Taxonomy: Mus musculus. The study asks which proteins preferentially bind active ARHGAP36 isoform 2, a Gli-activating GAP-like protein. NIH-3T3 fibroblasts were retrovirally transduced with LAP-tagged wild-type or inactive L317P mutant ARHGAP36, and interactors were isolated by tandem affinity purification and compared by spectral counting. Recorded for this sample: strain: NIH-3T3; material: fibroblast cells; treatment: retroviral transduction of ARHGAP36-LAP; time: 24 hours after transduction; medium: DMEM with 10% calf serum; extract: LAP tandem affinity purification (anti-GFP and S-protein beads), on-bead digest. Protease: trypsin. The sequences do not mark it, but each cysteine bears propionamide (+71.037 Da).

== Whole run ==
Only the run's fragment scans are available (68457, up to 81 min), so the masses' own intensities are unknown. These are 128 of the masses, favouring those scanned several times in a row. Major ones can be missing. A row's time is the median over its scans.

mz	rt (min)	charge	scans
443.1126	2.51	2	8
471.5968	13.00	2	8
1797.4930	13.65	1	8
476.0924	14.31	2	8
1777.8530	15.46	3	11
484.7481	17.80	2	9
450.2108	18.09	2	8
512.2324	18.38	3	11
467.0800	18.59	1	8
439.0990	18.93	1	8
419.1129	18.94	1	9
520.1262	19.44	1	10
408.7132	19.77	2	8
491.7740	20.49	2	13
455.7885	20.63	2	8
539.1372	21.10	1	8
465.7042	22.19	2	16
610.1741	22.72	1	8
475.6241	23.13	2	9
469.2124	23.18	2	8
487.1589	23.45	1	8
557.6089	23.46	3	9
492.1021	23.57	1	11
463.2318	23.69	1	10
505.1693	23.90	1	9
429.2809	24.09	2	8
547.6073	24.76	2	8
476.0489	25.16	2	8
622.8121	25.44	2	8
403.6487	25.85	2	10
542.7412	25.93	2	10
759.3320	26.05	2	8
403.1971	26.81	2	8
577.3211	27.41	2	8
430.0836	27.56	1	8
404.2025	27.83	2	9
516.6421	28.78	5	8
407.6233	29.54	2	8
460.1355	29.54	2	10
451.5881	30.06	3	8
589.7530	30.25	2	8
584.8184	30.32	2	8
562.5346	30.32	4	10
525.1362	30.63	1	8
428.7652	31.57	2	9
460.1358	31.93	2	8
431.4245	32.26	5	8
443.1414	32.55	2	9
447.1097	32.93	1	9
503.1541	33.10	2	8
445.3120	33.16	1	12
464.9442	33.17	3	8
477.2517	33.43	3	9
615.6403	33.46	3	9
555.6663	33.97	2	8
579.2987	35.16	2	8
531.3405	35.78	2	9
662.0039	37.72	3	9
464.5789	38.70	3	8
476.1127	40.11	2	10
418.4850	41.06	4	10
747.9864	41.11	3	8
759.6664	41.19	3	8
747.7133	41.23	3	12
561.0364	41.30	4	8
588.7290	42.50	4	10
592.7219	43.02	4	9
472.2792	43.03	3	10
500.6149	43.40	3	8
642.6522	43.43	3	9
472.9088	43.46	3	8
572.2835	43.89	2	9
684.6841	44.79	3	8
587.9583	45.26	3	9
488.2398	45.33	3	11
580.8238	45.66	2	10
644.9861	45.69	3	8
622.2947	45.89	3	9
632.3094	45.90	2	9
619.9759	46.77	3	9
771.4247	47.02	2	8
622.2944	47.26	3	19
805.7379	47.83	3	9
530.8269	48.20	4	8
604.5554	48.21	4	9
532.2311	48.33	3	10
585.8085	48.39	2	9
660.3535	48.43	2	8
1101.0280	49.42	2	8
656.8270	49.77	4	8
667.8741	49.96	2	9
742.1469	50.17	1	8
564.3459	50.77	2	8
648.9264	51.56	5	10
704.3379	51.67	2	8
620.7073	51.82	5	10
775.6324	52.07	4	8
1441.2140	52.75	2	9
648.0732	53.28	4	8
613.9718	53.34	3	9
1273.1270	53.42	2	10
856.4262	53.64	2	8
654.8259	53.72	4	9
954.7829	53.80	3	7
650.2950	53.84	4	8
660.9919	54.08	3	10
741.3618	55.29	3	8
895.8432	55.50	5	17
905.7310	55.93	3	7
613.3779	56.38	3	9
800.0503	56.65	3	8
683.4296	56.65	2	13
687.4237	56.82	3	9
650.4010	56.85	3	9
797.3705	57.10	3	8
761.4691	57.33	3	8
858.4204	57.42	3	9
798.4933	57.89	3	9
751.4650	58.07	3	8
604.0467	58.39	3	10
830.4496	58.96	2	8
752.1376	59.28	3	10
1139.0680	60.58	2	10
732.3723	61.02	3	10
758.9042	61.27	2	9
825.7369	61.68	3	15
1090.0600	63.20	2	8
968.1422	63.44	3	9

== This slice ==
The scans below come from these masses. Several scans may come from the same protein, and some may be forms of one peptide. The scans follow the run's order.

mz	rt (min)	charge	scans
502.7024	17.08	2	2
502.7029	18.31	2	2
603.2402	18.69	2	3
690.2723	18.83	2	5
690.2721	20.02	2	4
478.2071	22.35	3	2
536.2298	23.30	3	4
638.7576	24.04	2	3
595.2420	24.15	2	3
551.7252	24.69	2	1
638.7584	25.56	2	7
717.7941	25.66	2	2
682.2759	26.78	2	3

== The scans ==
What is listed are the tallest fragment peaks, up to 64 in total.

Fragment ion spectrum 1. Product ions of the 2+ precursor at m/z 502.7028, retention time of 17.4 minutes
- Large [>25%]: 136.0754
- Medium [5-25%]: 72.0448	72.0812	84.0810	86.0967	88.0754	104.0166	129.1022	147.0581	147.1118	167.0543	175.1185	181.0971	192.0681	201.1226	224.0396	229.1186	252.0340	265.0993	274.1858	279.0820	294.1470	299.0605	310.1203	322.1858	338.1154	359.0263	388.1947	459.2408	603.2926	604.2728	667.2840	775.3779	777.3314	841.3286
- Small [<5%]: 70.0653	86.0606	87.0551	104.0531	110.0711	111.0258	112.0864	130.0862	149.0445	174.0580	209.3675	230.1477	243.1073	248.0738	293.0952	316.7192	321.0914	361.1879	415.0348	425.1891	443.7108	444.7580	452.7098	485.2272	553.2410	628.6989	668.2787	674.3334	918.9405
What each peak is: 136.0754 imm(Y) | 129.1022 y1-H2O | 310.1203 a2 | 84.0810 imm(K-NH3) | 147.1118 y1 | 294.1470 y2 | 338.1154 b2 | 667.2840 y5 | 841.3286 y6 | 777.3314 y6-CH4SO | 130.0862 y1-NH3 | 425.1891 y3 | 361.1879 y3-CH4SO | 553.2410 y4 | 104.0531 imm(M) | 87.0551 imm(N) | 230.1477 y2-CH4SO
Shortlist:
1. YCNQMM[Oxidation]K (0.90)

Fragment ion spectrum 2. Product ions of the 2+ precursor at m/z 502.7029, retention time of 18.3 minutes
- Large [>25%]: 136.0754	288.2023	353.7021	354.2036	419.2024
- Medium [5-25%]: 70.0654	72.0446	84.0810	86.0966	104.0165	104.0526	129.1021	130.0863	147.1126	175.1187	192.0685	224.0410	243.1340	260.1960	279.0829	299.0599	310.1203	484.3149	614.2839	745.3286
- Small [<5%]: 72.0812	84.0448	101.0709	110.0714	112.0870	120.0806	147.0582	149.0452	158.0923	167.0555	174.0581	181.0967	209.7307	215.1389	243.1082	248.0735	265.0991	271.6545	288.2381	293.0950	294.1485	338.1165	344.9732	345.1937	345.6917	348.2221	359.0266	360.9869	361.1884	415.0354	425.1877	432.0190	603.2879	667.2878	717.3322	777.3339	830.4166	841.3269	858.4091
The same precursor as scan 1. The peaks in common include scan 1's b2, y1, y2, y3, y5 and y6.
What each peak is: 136.0754 imm(Y) | 147.1126 y1 | 129.1021 y1-H2O | 104.0526 imm(M) | 130.0863 y1-NH3 | 84.0810 imm(K-NH3) | 310.1203 a2 | 603.2879 y5-CH4SO | 667.2878 y5 | 84.0448 imm(Q-NH3) | 777.3339 y6-CH4SO | 841.3269 y6 | 425.1877 y3 | 338.1165 b2 | 101.0709 imm(Q) | 294.1485 y2 | 361.1884 y3-CH4SO
Shortlist:
1. YCNQMM[Oxidation]K (0.65)
2. YCNQM[Oxidation]MK (0.05)
3. something unlisted (0.30)
Positional isomers that this scan does not fully resolve.

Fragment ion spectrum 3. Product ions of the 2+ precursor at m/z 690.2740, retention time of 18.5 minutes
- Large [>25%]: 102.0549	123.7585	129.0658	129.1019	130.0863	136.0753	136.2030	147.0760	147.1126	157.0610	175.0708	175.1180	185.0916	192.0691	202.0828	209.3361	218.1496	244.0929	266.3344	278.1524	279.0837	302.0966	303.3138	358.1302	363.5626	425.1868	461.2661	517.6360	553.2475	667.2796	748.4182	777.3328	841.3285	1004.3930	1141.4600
Against scan 1, the neutral mass is about 375.14 Da heavier. Recurring here: that scan's y1, y3, y4, y5 and y6.
What each peak is: 175.0708 b2 | 147.1126 y1 | 129.1019 y1-H2O | 777.3328 y6-CH4SO | 841.3285 y6 | 1004.3930 y7 | 667.2796 y5 | 157.0610 b2-H2O | 136.0753 imm(Y) | 425.1868 y3 | 279.0837 M[Oxidation]M internal | 202.0828 SN internal | 553.2475 y4 | 147.0760 a2 | 130.0863 y1-NH3 | 278.1524 y2 | 244.0929 b3-H2O | 358.1302 b4-H2O
Shortlist:
1. SSSNYCNQM[Oxidation]MK (0.75)
2. SSSNYCNQMM[Oxidation]K (0.25)
Positional isomers that this scan does not fully resolve.

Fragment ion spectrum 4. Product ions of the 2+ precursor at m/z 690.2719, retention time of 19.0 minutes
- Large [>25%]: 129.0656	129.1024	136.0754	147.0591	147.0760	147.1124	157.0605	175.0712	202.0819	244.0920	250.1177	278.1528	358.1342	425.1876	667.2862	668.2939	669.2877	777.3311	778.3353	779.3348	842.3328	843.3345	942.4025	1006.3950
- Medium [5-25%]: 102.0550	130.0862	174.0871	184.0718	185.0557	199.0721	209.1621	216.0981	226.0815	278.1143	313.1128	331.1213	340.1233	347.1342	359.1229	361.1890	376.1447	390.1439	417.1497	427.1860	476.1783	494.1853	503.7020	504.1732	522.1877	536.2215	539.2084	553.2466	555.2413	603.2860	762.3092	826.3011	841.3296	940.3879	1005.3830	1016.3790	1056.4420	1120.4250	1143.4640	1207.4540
Against scan 1, the neutral mass is about 375.14 Da heavier. The peaks in common include that scan's y1, y3, y4, y5 and y6.
What each peak is: 175.0712 b2 | 147.0760 a2 | 202.0819 SN internal | 136.0754 imm(Y) | 147.1124 y1 | 244.0920 b3-H2O | 157.0605 b2-H2O | 425.1876 y3 | 667.2862 y5 | 278.1528 y2 | 129.1024 y1-H2O | 777.3311 y6-CH4SO | 358.1342 b4-H2O | 250.1177 NY-CO internal | 130.0862 y1-NH3 | 841.3296 y6 | 376.1447 b4 | 359.1229 b4-NH3 | 539.2084 b5 | 494.1853 y7-NH3++ | 174.0871 SN-CO internal | 184.0718 SN-H2O internal | 603.2860 y5-CH4SO | 553.2466 y4 | 278.1143 NY internal | 536.2215 y4-NH3 | 390.1439 NQM[Oxidation] internal | 361.1890 y3-CH4SO
Shortlist:
1. SSSNYCNQM[Oxidation]MK (0.90)
2. SSSNYCNQMM[Oxidation]K (0.05)
Positional isomers that this scan does not fully resolve.

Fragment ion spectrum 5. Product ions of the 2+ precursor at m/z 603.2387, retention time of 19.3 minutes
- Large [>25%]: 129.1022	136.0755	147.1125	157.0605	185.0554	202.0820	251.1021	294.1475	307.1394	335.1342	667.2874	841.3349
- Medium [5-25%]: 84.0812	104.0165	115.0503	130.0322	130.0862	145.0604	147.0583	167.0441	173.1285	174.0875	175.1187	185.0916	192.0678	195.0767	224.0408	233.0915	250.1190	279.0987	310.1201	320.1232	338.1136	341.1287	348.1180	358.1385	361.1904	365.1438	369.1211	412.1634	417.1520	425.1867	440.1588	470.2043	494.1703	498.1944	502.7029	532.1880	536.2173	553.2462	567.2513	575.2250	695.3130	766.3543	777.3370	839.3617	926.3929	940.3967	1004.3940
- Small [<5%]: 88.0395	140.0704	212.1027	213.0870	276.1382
Relative to scan 4, the neutral mass is about 174.07 Da lighter. Recurring here: that scan's y1, y3, y4, y5 and y6. Shifted by that mass: scan 4's b4 to 202.0820 (b2 here), b5 to 365.1438 (b3 here).
What each peak is: 202.0820 b2 | 136.0755 imm(Y) | 129.1022 y1-H2O | 841.3349 y6 | 147.1125 y1 | 667.2874 y5 | 294.1475 y2 | 185.0554 b2-NH3 | 777.3370 y6-CH4SO | 425.1867 y3 | 940.3967 y7-CH4SO | 365.1438 b3 | 84.0812 imm(K-NH3) | 1004.3940 y7 | 348.1180 b3-NH3 | 130.0862 y1-NH3 | 174.0875 a2 | 417.1520 CNQ internal | 361.1904 y3-CH4SO | 536.2173 y4-NH3 | 553.2462 y4 | 502.7029 y7++ | 276.1382 y2-H2O
Shortlist:
1. SNYCNQMM[Oxidation]K (0.98)

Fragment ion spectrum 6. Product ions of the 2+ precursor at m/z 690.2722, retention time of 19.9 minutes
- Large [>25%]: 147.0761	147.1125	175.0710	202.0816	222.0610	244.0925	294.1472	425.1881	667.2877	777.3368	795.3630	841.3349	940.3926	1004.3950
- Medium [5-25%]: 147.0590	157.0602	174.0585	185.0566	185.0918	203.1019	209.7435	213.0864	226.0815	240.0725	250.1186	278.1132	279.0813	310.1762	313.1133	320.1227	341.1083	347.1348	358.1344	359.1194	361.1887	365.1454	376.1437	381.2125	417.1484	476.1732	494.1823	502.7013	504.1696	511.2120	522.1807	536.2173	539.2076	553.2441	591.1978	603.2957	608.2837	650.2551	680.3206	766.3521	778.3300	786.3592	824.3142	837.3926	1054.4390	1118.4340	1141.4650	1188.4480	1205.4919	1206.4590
Same precursor as scan 4. A modification may sit on another residue here, which would move the fragments between the two sites. Shared peaks include scan 4's b2, b4, b5, y1, y3, y4, y5 and y6.
What each peak is: 841.3349 y6 | 1004.3950 y7 | 175.0710 b2 | 667.2877 y5 | 777.3368 y6-CH4SO | 294.1472 y2 | 425.1881 y3 | 147.0761 a2 | 244.0925 b3-H2O | 147.1125 y1 | 202.0816 SN internal | 940.3926 y7-CH4SO | 157.0602 b2-H2O | 539.2076 b5 | 358.1344 b4-H2O | 553.2441 y4 | 1118.4340 y8 | 502.7013 y7++ | 494.1823 y7-NH3++ | 279.0813 MM[Oxidation] internal | 376.1437 b4 | 824.3142 y6-NH3 | 650.2551 y5-NH3 | 250.1186 NY-CO internal | 536.2173 y4-NH3 | 359.1194 b4-NH3 | 1054.4390 y8-CH4SO | 522.1807 b5-NH3 | 361.1887 y3-CH4SO | 365.1454 SNY internal | 1141.4650 y9-CH4SO | 511.2120 a5 | 1188.4480 y9-NH3 | 278.1132 NY internal | 347.1348 SNY-H2O internal
Shortlist:
1. SSSNYCNQMM[Oxidation]K (0.95)

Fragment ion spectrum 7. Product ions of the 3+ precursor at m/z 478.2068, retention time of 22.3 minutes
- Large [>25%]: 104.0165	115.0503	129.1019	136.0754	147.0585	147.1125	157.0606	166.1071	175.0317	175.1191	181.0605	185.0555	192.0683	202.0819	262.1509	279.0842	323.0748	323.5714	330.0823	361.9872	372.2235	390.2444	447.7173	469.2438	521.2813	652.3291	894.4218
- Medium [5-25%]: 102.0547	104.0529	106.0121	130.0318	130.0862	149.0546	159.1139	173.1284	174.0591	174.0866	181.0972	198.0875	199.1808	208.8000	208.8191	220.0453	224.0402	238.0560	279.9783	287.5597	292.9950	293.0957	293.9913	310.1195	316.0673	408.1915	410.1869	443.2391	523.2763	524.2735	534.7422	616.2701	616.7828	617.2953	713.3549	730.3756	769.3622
Compared with scan 5, this peptide measures about 227.14 Da heavier. Recurring here: that scan's b2. Shifted by that mass, divided by the ion's charge: scan 5's y2 to 521.2813 (y4 here), y3 to 652.3291 (y5 here), y5 to 894.4218 (y7 here), y7++ to 616.2701 (y9++ here).
What each peak is: 136.0754 imm(Y) | 202.0819 b2 | 652.3291 y5 | 175.1191 y1 | 262.1509 y2 | 521.2813 y4 | 390.2444 y3 | 185.0555 b2-NH3 | 894.4218 y7 | 447.7173 y7++ | 104.0529 imm(M) | 534.7422 y8++ | 616.2701 y9++ | 174.0866 a2
Shortlist:
1. SNYCNQMMKSR (0.99)

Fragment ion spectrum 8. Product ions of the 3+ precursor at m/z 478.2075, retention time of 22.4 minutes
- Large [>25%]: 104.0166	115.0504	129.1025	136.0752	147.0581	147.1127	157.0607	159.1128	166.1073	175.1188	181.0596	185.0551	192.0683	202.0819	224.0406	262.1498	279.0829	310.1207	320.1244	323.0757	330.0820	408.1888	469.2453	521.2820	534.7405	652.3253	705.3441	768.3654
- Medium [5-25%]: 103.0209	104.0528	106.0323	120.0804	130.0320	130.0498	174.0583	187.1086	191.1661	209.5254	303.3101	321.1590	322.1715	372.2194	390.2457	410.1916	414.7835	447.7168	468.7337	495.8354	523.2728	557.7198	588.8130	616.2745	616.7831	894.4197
The same precursor as scan 7 and at about the same time. The peaks in common include that scan's y2, y3, y4, y5, y7, y7++, y8++ and y9++.
What each peak is: 136.0752 imm(Y) | 202.0819 b2 | 175.1188 y1 | 534.7405 y8++ | 521.2820 y4 | 652.3253 y5 | 262.1498 y2 | 185.0551 b2-NH3 | 894.4197 y7 | 390.2457 y3 | 447.7168 y7++ | 616.2745 y9++ | 104.0528 imm(M)
Shortlist:
1. SNYCNQMMKSR (0.99)

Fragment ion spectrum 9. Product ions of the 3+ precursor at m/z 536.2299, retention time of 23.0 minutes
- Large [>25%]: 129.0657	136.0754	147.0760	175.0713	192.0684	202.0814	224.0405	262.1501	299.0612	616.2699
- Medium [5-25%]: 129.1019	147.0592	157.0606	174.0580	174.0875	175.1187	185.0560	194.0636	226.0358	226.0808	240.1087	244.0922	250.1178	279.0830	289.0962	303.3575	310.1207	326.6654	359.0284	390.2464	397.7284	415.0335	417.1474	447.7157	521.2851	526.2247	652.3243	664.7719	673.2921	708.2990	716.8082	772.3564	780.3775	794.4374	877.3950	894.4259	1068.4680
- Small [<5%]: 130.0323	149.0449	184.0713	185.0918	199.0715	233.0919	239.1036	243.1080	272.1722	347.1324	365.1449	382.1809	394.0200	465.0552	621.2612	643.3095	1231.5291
Against scan 8, this peptide measures about 174.07 Da heavier. Shared peaks include that scan's y1, y2, y3, y4, y5, y7, y7++ and y9++.
What each peak is: 147.0760 a2 | 175.0713 b2 | 136.0754 imm(Y) | 616.2699 y9++ | 202.0814 SN internal | 262.1501 y2 | 894.4259 y7 | 652.3243 y5 | 157.0606 b2-H2O | 521.2851 y4 | 716.8082 y11++ | 390.2464 y3 | 1068.4680 y8 | 175.1187 y1 | 673.2921 y10++ | 244.0922 b3-H2O | 526.2247 y8-NH3++ | 780.3775 y6 | 447.7157 y7++ | 708.2990 y11-NH3++ | 664.7719 y10-NH3++ | 174.0875 SN-CO internal | 289.0962 CN internal | 326.6654 y5++ | 877.3950 y7-NH3 | 365.1449 SNY internal | 347.1324 SNY-H2O internal | 382.1809 y6-NH3++ | 184.0713 SN-H2O internal | 1231.5291 y9 | 243.1080 NQ internal
Shortlist:
1. SSSNYCNQMMKSR (0.99)

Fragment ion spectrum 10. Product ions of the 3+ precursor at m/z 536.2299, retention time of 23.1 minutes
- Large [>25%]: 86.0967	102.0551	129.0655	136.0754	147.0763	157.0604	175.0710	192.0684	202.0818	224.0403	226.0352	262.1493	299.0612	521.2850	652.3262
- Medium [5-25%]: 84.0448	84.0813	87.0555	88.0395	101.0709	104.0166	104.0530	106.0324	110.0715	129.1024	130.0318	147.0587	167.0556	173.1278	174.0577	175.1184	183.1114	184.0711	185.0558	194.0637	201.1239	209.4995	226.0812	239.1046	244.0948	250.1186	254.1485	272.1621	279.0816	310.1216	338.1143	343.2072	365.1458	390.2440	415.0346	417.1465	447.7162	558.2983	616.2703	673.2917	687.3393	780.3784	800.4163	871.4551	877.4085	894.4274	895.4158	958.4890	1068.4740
Same precursor as scan 9 and at about the same time. Recurring here: scan 9's y4, y5, y6, y7, y7++, y8, y9++ and y10++.
What each peak is: 147.0763 a2 | 136.0754 imm(Y) | 175.0710 b2 | 262.1493 y2 | 157.0604 b2-H2O | 652.3262 y5 | 521.2850 y4 | 894.4274 y7 | 175.1184 y1 | 87.0555 imm(N) | 390.2440 y3 | 84.0448 imm(Q-NH3) | 616.2703 y9++ | 1068.4740 y8 | 244.0948 b3-H2O | 447.7162 y7++ | 104.0530 imm(M) | 101.0709 imm(Q) | 84.0813 imm(K-NH3) | 780.3784 y6 | 673.2917 y10++ | 365.1458 SNY internal | 877.4085 y7-NH3
Shortlist:
1. SSSNYCNQMMKSR (0.99)

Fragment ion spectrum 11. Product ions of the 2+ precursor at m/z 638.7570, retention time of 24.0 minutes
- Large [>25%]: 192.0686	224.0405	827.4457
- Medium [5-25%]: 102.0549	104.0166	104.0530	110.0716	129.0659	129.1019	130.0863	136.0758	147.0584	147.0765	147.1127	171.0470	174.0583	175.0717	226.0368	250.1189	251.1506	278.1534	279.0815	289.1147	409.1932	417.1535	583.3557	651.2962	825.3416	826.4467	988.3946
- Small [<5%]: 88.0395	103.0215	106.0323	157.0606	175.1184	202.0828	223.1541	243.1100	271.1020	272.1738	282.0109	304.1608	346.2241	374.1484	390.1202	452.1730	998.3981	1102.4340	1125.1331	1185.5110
Against scan 4, this peptide measures about 103.03 Da lighter. The peaks in common include that scan's b2, y1 and y2.
What each peak is: 825.3416 y6 | 147.1127 y1 | 147.0765 a2 | 129.1019 y1-H2O | 651.2962 y5 | 278.1534 y2 | 988.3946 y7 | 136.0758 imm(Y) | 175.0717 b2 | 130.0863 y1-NH3 | 409.1932 y3 | 417.1535 CNQ internal | 289.1147 b3 | 104.0530 imm(M) | 271.1020 b3-H2O | 452.1730 b4 | 157.0606 b2-H2O | 374.1484 NQM internal
Shortlist:
1. SSNYCNQMMK (0.99)

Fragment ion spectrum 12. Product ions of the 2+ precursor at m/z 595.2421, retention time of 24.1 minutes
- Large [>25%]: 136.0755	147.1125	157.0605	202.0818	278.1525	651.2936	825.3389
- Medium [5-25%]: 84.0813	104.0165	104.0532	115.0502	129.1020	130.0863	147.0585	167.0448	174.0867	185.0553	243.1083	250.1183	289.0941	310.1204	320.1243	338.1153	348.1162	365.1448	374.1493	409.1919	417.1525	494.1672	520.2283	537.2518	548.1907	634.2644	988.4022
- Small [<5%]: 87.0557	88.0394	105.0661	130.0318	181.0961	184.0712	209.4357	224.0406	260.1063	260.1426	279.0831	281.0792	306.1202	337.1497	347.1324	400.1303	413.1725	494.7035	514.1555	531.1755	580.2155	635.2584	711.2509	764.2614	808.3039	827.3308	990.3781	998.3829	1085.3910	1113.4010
Against scan 5, this peptide measures about 15.99 Da lighter. Recurring here: scan 5's b2, b3 and y1. Moved by the same mass: scan 5's y2 to 278.1525, y3 to 409.1919, y4 to 537.2518, y5 to 651.2936, y6 to 825.3389.
What each peak is: 202.0818 b2 | 136.0755 imm(Y) | 147.1125 y1 | 825.3389 y6 | 651.2936 y5 | 278.1525 y2 | 185.0553 b2-NH3 | 130.0863 y1-NH3 | 988.4022 y7 | 129.1020 y1-H2O | 409.1919 y3 | 417.1525 CNQ internal | 174.0867 a2 | 365.1448 b3 | 243.1083 NQ internal | 374.1493 NQM internal | 84.0813 imm(K-NH3) | 348.1162 b3-NH3 | 548.1907 CNQM internal | 520.2283 y4-NH3 | 104.0532 imm(M) | 537.2518 y4 | 289.0941 CN internal | 310.1204 YC-CO internal | 634.2644 y5-NH3 | 338.1153 YC internal | 494.7035 y7++ | 87.0557 imm(N) | 184.0712 b2-H2O | 580.2155 YCNQ internal | 260.1426 y2-H2O | 337.1497 a3 | 764.2614 b6-NH3 | 347.1324 b3-H2O | 413.1725 y6++ | 260.1063 QM internal
Shortlist:
1. SNYCNQMMK (0.99)

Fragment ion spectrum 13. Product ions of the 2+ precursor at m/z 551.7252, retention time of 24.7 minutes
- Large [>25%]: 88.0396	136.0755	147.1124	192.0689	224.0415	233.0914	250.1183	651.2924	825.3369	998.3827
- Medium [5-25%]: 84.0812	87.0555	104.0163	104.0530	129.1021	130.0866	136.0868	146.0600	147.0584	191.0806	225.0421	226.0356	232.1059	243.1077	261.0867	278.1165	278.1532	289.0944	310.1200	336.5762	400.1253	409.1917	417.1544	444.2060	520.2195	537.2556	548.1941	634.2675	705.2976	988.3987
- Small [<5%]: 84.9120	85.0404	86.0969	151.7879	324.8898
Against scan 12, this peptide measures about 87.03 Da lighter. The peaks in common include scan 12's y1, y2, y3, y4, y5, y6 and y7. Moved by the same mass: that scan's b3 to 278.1165 (b2 here).
What each peak is: 250.1183 a2 | 136.0755 imm(Y) | 825.3369 y6 | 147.1124 y1 | 651.2924 y5 | 409.1917 y3 | 278.1532 y2 | 417.1544 CNQ internal | 129.1021 y1-H2O | 130.0866 y1-NH3 | 104.0530 imm(M) | 87.0555 a1 | 537.2556 y4 | 84.0812 imm(K-NH3) | 548.1941 b4-H2O | 278.1165 b2 | 261.0867 b2-NH3 | 988.3987 y7 | 289.0944 CN internal | 520.2195 y4-NH3 | 243.1077 NQ internal | 634.2675 y5-NH3
Shortlist:
1. NYCNQMMK (0.99)

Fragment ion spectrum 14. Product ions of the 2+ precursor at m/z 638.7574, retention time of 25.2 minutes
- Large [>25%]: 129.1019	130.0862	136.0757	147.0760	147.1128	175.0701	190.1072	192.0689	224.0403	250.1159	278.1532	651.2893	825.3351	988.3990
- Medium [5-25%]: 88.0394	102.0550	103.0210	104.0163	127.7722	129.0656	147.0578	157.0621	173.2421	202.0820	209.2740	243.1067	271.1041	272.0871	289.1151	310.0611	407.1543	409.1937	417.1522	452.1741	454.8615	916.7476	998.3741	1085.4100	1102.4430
Same precursor as scan 11. Recurring here: scan 11's b3, b4, y1, y2, y3, y5, y6 and y7.
What each peak is: 825.3351 y6 | 147.0760 a2 | 147.1128 y1 | 175.0701 b2 | 129.1019 y1-H2O | 988.3990 y7 | 651.2893 y5 | 130.0862 y1-NH3 | 136.0757 imm(Y) | 278.1532 y2 | 409.1937 y3 | 452.1741 b4 | 289.1151 b3 | 417.1522 CNQ internal | 202.0820 SN internal | 157.0621 b2-H2O | 1085.4100 y8-NH3 | 1102.4430 y8 | 243.1067 NQ internal | 271.1041 b3-H2O | 272.0871 b3-NH3
Shortlist:
1. SSNYCNQMMK (0.99)

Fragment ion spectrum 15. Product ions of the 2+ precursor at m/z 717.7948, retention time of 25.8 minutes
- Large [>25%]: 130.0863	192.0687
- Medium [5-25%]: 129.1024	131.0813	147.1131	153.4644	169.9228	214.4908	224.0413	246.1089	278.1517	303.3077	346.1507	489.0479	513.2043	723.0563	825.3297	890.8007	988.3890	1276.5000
Compared with scan 14, the neutral mass is about 158.07 Da heavier. Recurring here: scan 14's y1, y2, y6 and y7.
What each peak is: 130.0863 y1-NH3 | 1276.5000 y10 | 825.3297 y6 | 278.1517 y2 | 131.0813 a2 | 988.3890 y7 | 246.1089 b3 | 147.1131 y1 | 129.1024 y1-H2O
Shortlist:
1. ASSSNYCNQMMK (0.99)

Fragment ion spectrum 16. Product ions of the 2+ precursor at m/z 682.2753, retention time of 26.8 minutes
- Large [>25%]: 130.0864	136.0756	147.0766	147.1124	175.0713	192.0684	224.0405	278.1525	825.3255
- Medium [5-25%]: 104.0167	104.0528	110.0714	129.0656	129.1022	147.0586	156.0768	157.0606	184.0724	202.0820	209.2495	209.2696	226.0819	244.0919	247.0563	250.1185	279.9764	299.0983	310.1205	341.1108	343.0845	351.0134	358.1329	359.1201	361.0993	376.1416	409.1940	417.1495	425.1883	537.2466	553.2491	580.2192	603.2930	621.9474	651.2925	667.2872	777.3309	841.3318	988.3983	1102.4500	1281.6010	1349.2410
Against scan 4, the neutral mass is about 15.99 Da lighter. Shared peaks include that scan's b2, b4, y1 and y2. Shifted by that mass: scan 4's y3 to 409.1940, y4 to 537.2466, y5 to 651.2925, y6 to 825.3255.
What each peak is: 136.0756 imm(Y) | 147.1124 y1 | 175.0713 b2 | 278.1525 y2 | 825.3255 y6 | 147.0766 a2 | 130.0864 y1-NH3 | 202.0820 SN internal | 129.1022 y1-H2O | 988.3983 y7 | 651.2925 y5 | 244.0919 b3-H2O | 409.1940 y3 | 157.0606 b2-H2O | 184.0724 SN-H2O internal | 1102.4500 y8 | 358.1329 b4-H2O | 580.2192 YCNQ internal | 376.1416 b4 | 104.0528 imm(M) | 537.2466 y4 | 359.1201 b4-NH3
Shortlist:
1. SSSNYCNQMMK (0.99)

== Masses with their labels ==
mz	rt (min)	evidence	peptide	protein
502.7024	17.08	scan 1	YCNQMM[Oxidation]K	RNASE1 of Bos taurus, a contaminant
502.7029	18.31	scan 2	YCNQMM[Oxidation]K (uncertain)	RNASE1 of Bos taurus, a contaminant, if the peptide is right
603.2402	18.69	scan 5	SNYCNQMM[Oxidation]K	RNASE1 of Bos taurus, a contaminant
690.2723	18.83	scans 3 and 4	SSSNYCNQM[Oxidation]MK (site uncertain)	RNASE1 of Bos taurus, a contaminant
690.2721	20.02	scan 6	SSSNYCNQMM[Oxidation]K	RNASE1 of Bos taurus, a contaminant
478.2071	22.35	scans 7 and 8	SNYCNQMMKSR	RNASE1 of Bos taurus, a contaminant
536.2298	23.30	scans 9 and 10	SSSNYCNQMMKSR	RNASE1 of Bos taurus, a contaminant
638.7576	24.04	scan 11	SSNYCNQMMK	RNASE1 of Bos taurus, a contaminant
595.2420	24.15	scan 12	SNYCNQMMK	RNASE1 of Bos taurus, a contaminant
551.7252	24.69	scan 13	NYCNQMMK	RNASE1 of Bos taurus, a contaminant
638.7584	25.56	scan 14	SSNYCNQMMK	RNASE1 of Bos taurus, a contaminant
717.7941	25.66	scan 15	ASSSNYCNQMMK	RNASE1 of Bos taurus, a contaminant
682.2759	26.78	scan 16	SSSNYCNQMMK	RNASE1 of Bos taurus, a contaminant

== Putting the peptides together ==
- Scans 1, 3, 4, 5, 6, 7, 8, 9, 10, 11, 12, 13, 14, 15 and 16: 8 peptides of Ribonuclease pancreatic (RNASE1, P61823, Bos taurus), a common contaminant. These scans cover residues 46-59 of its 150 residues. Scan 2 may belong here too.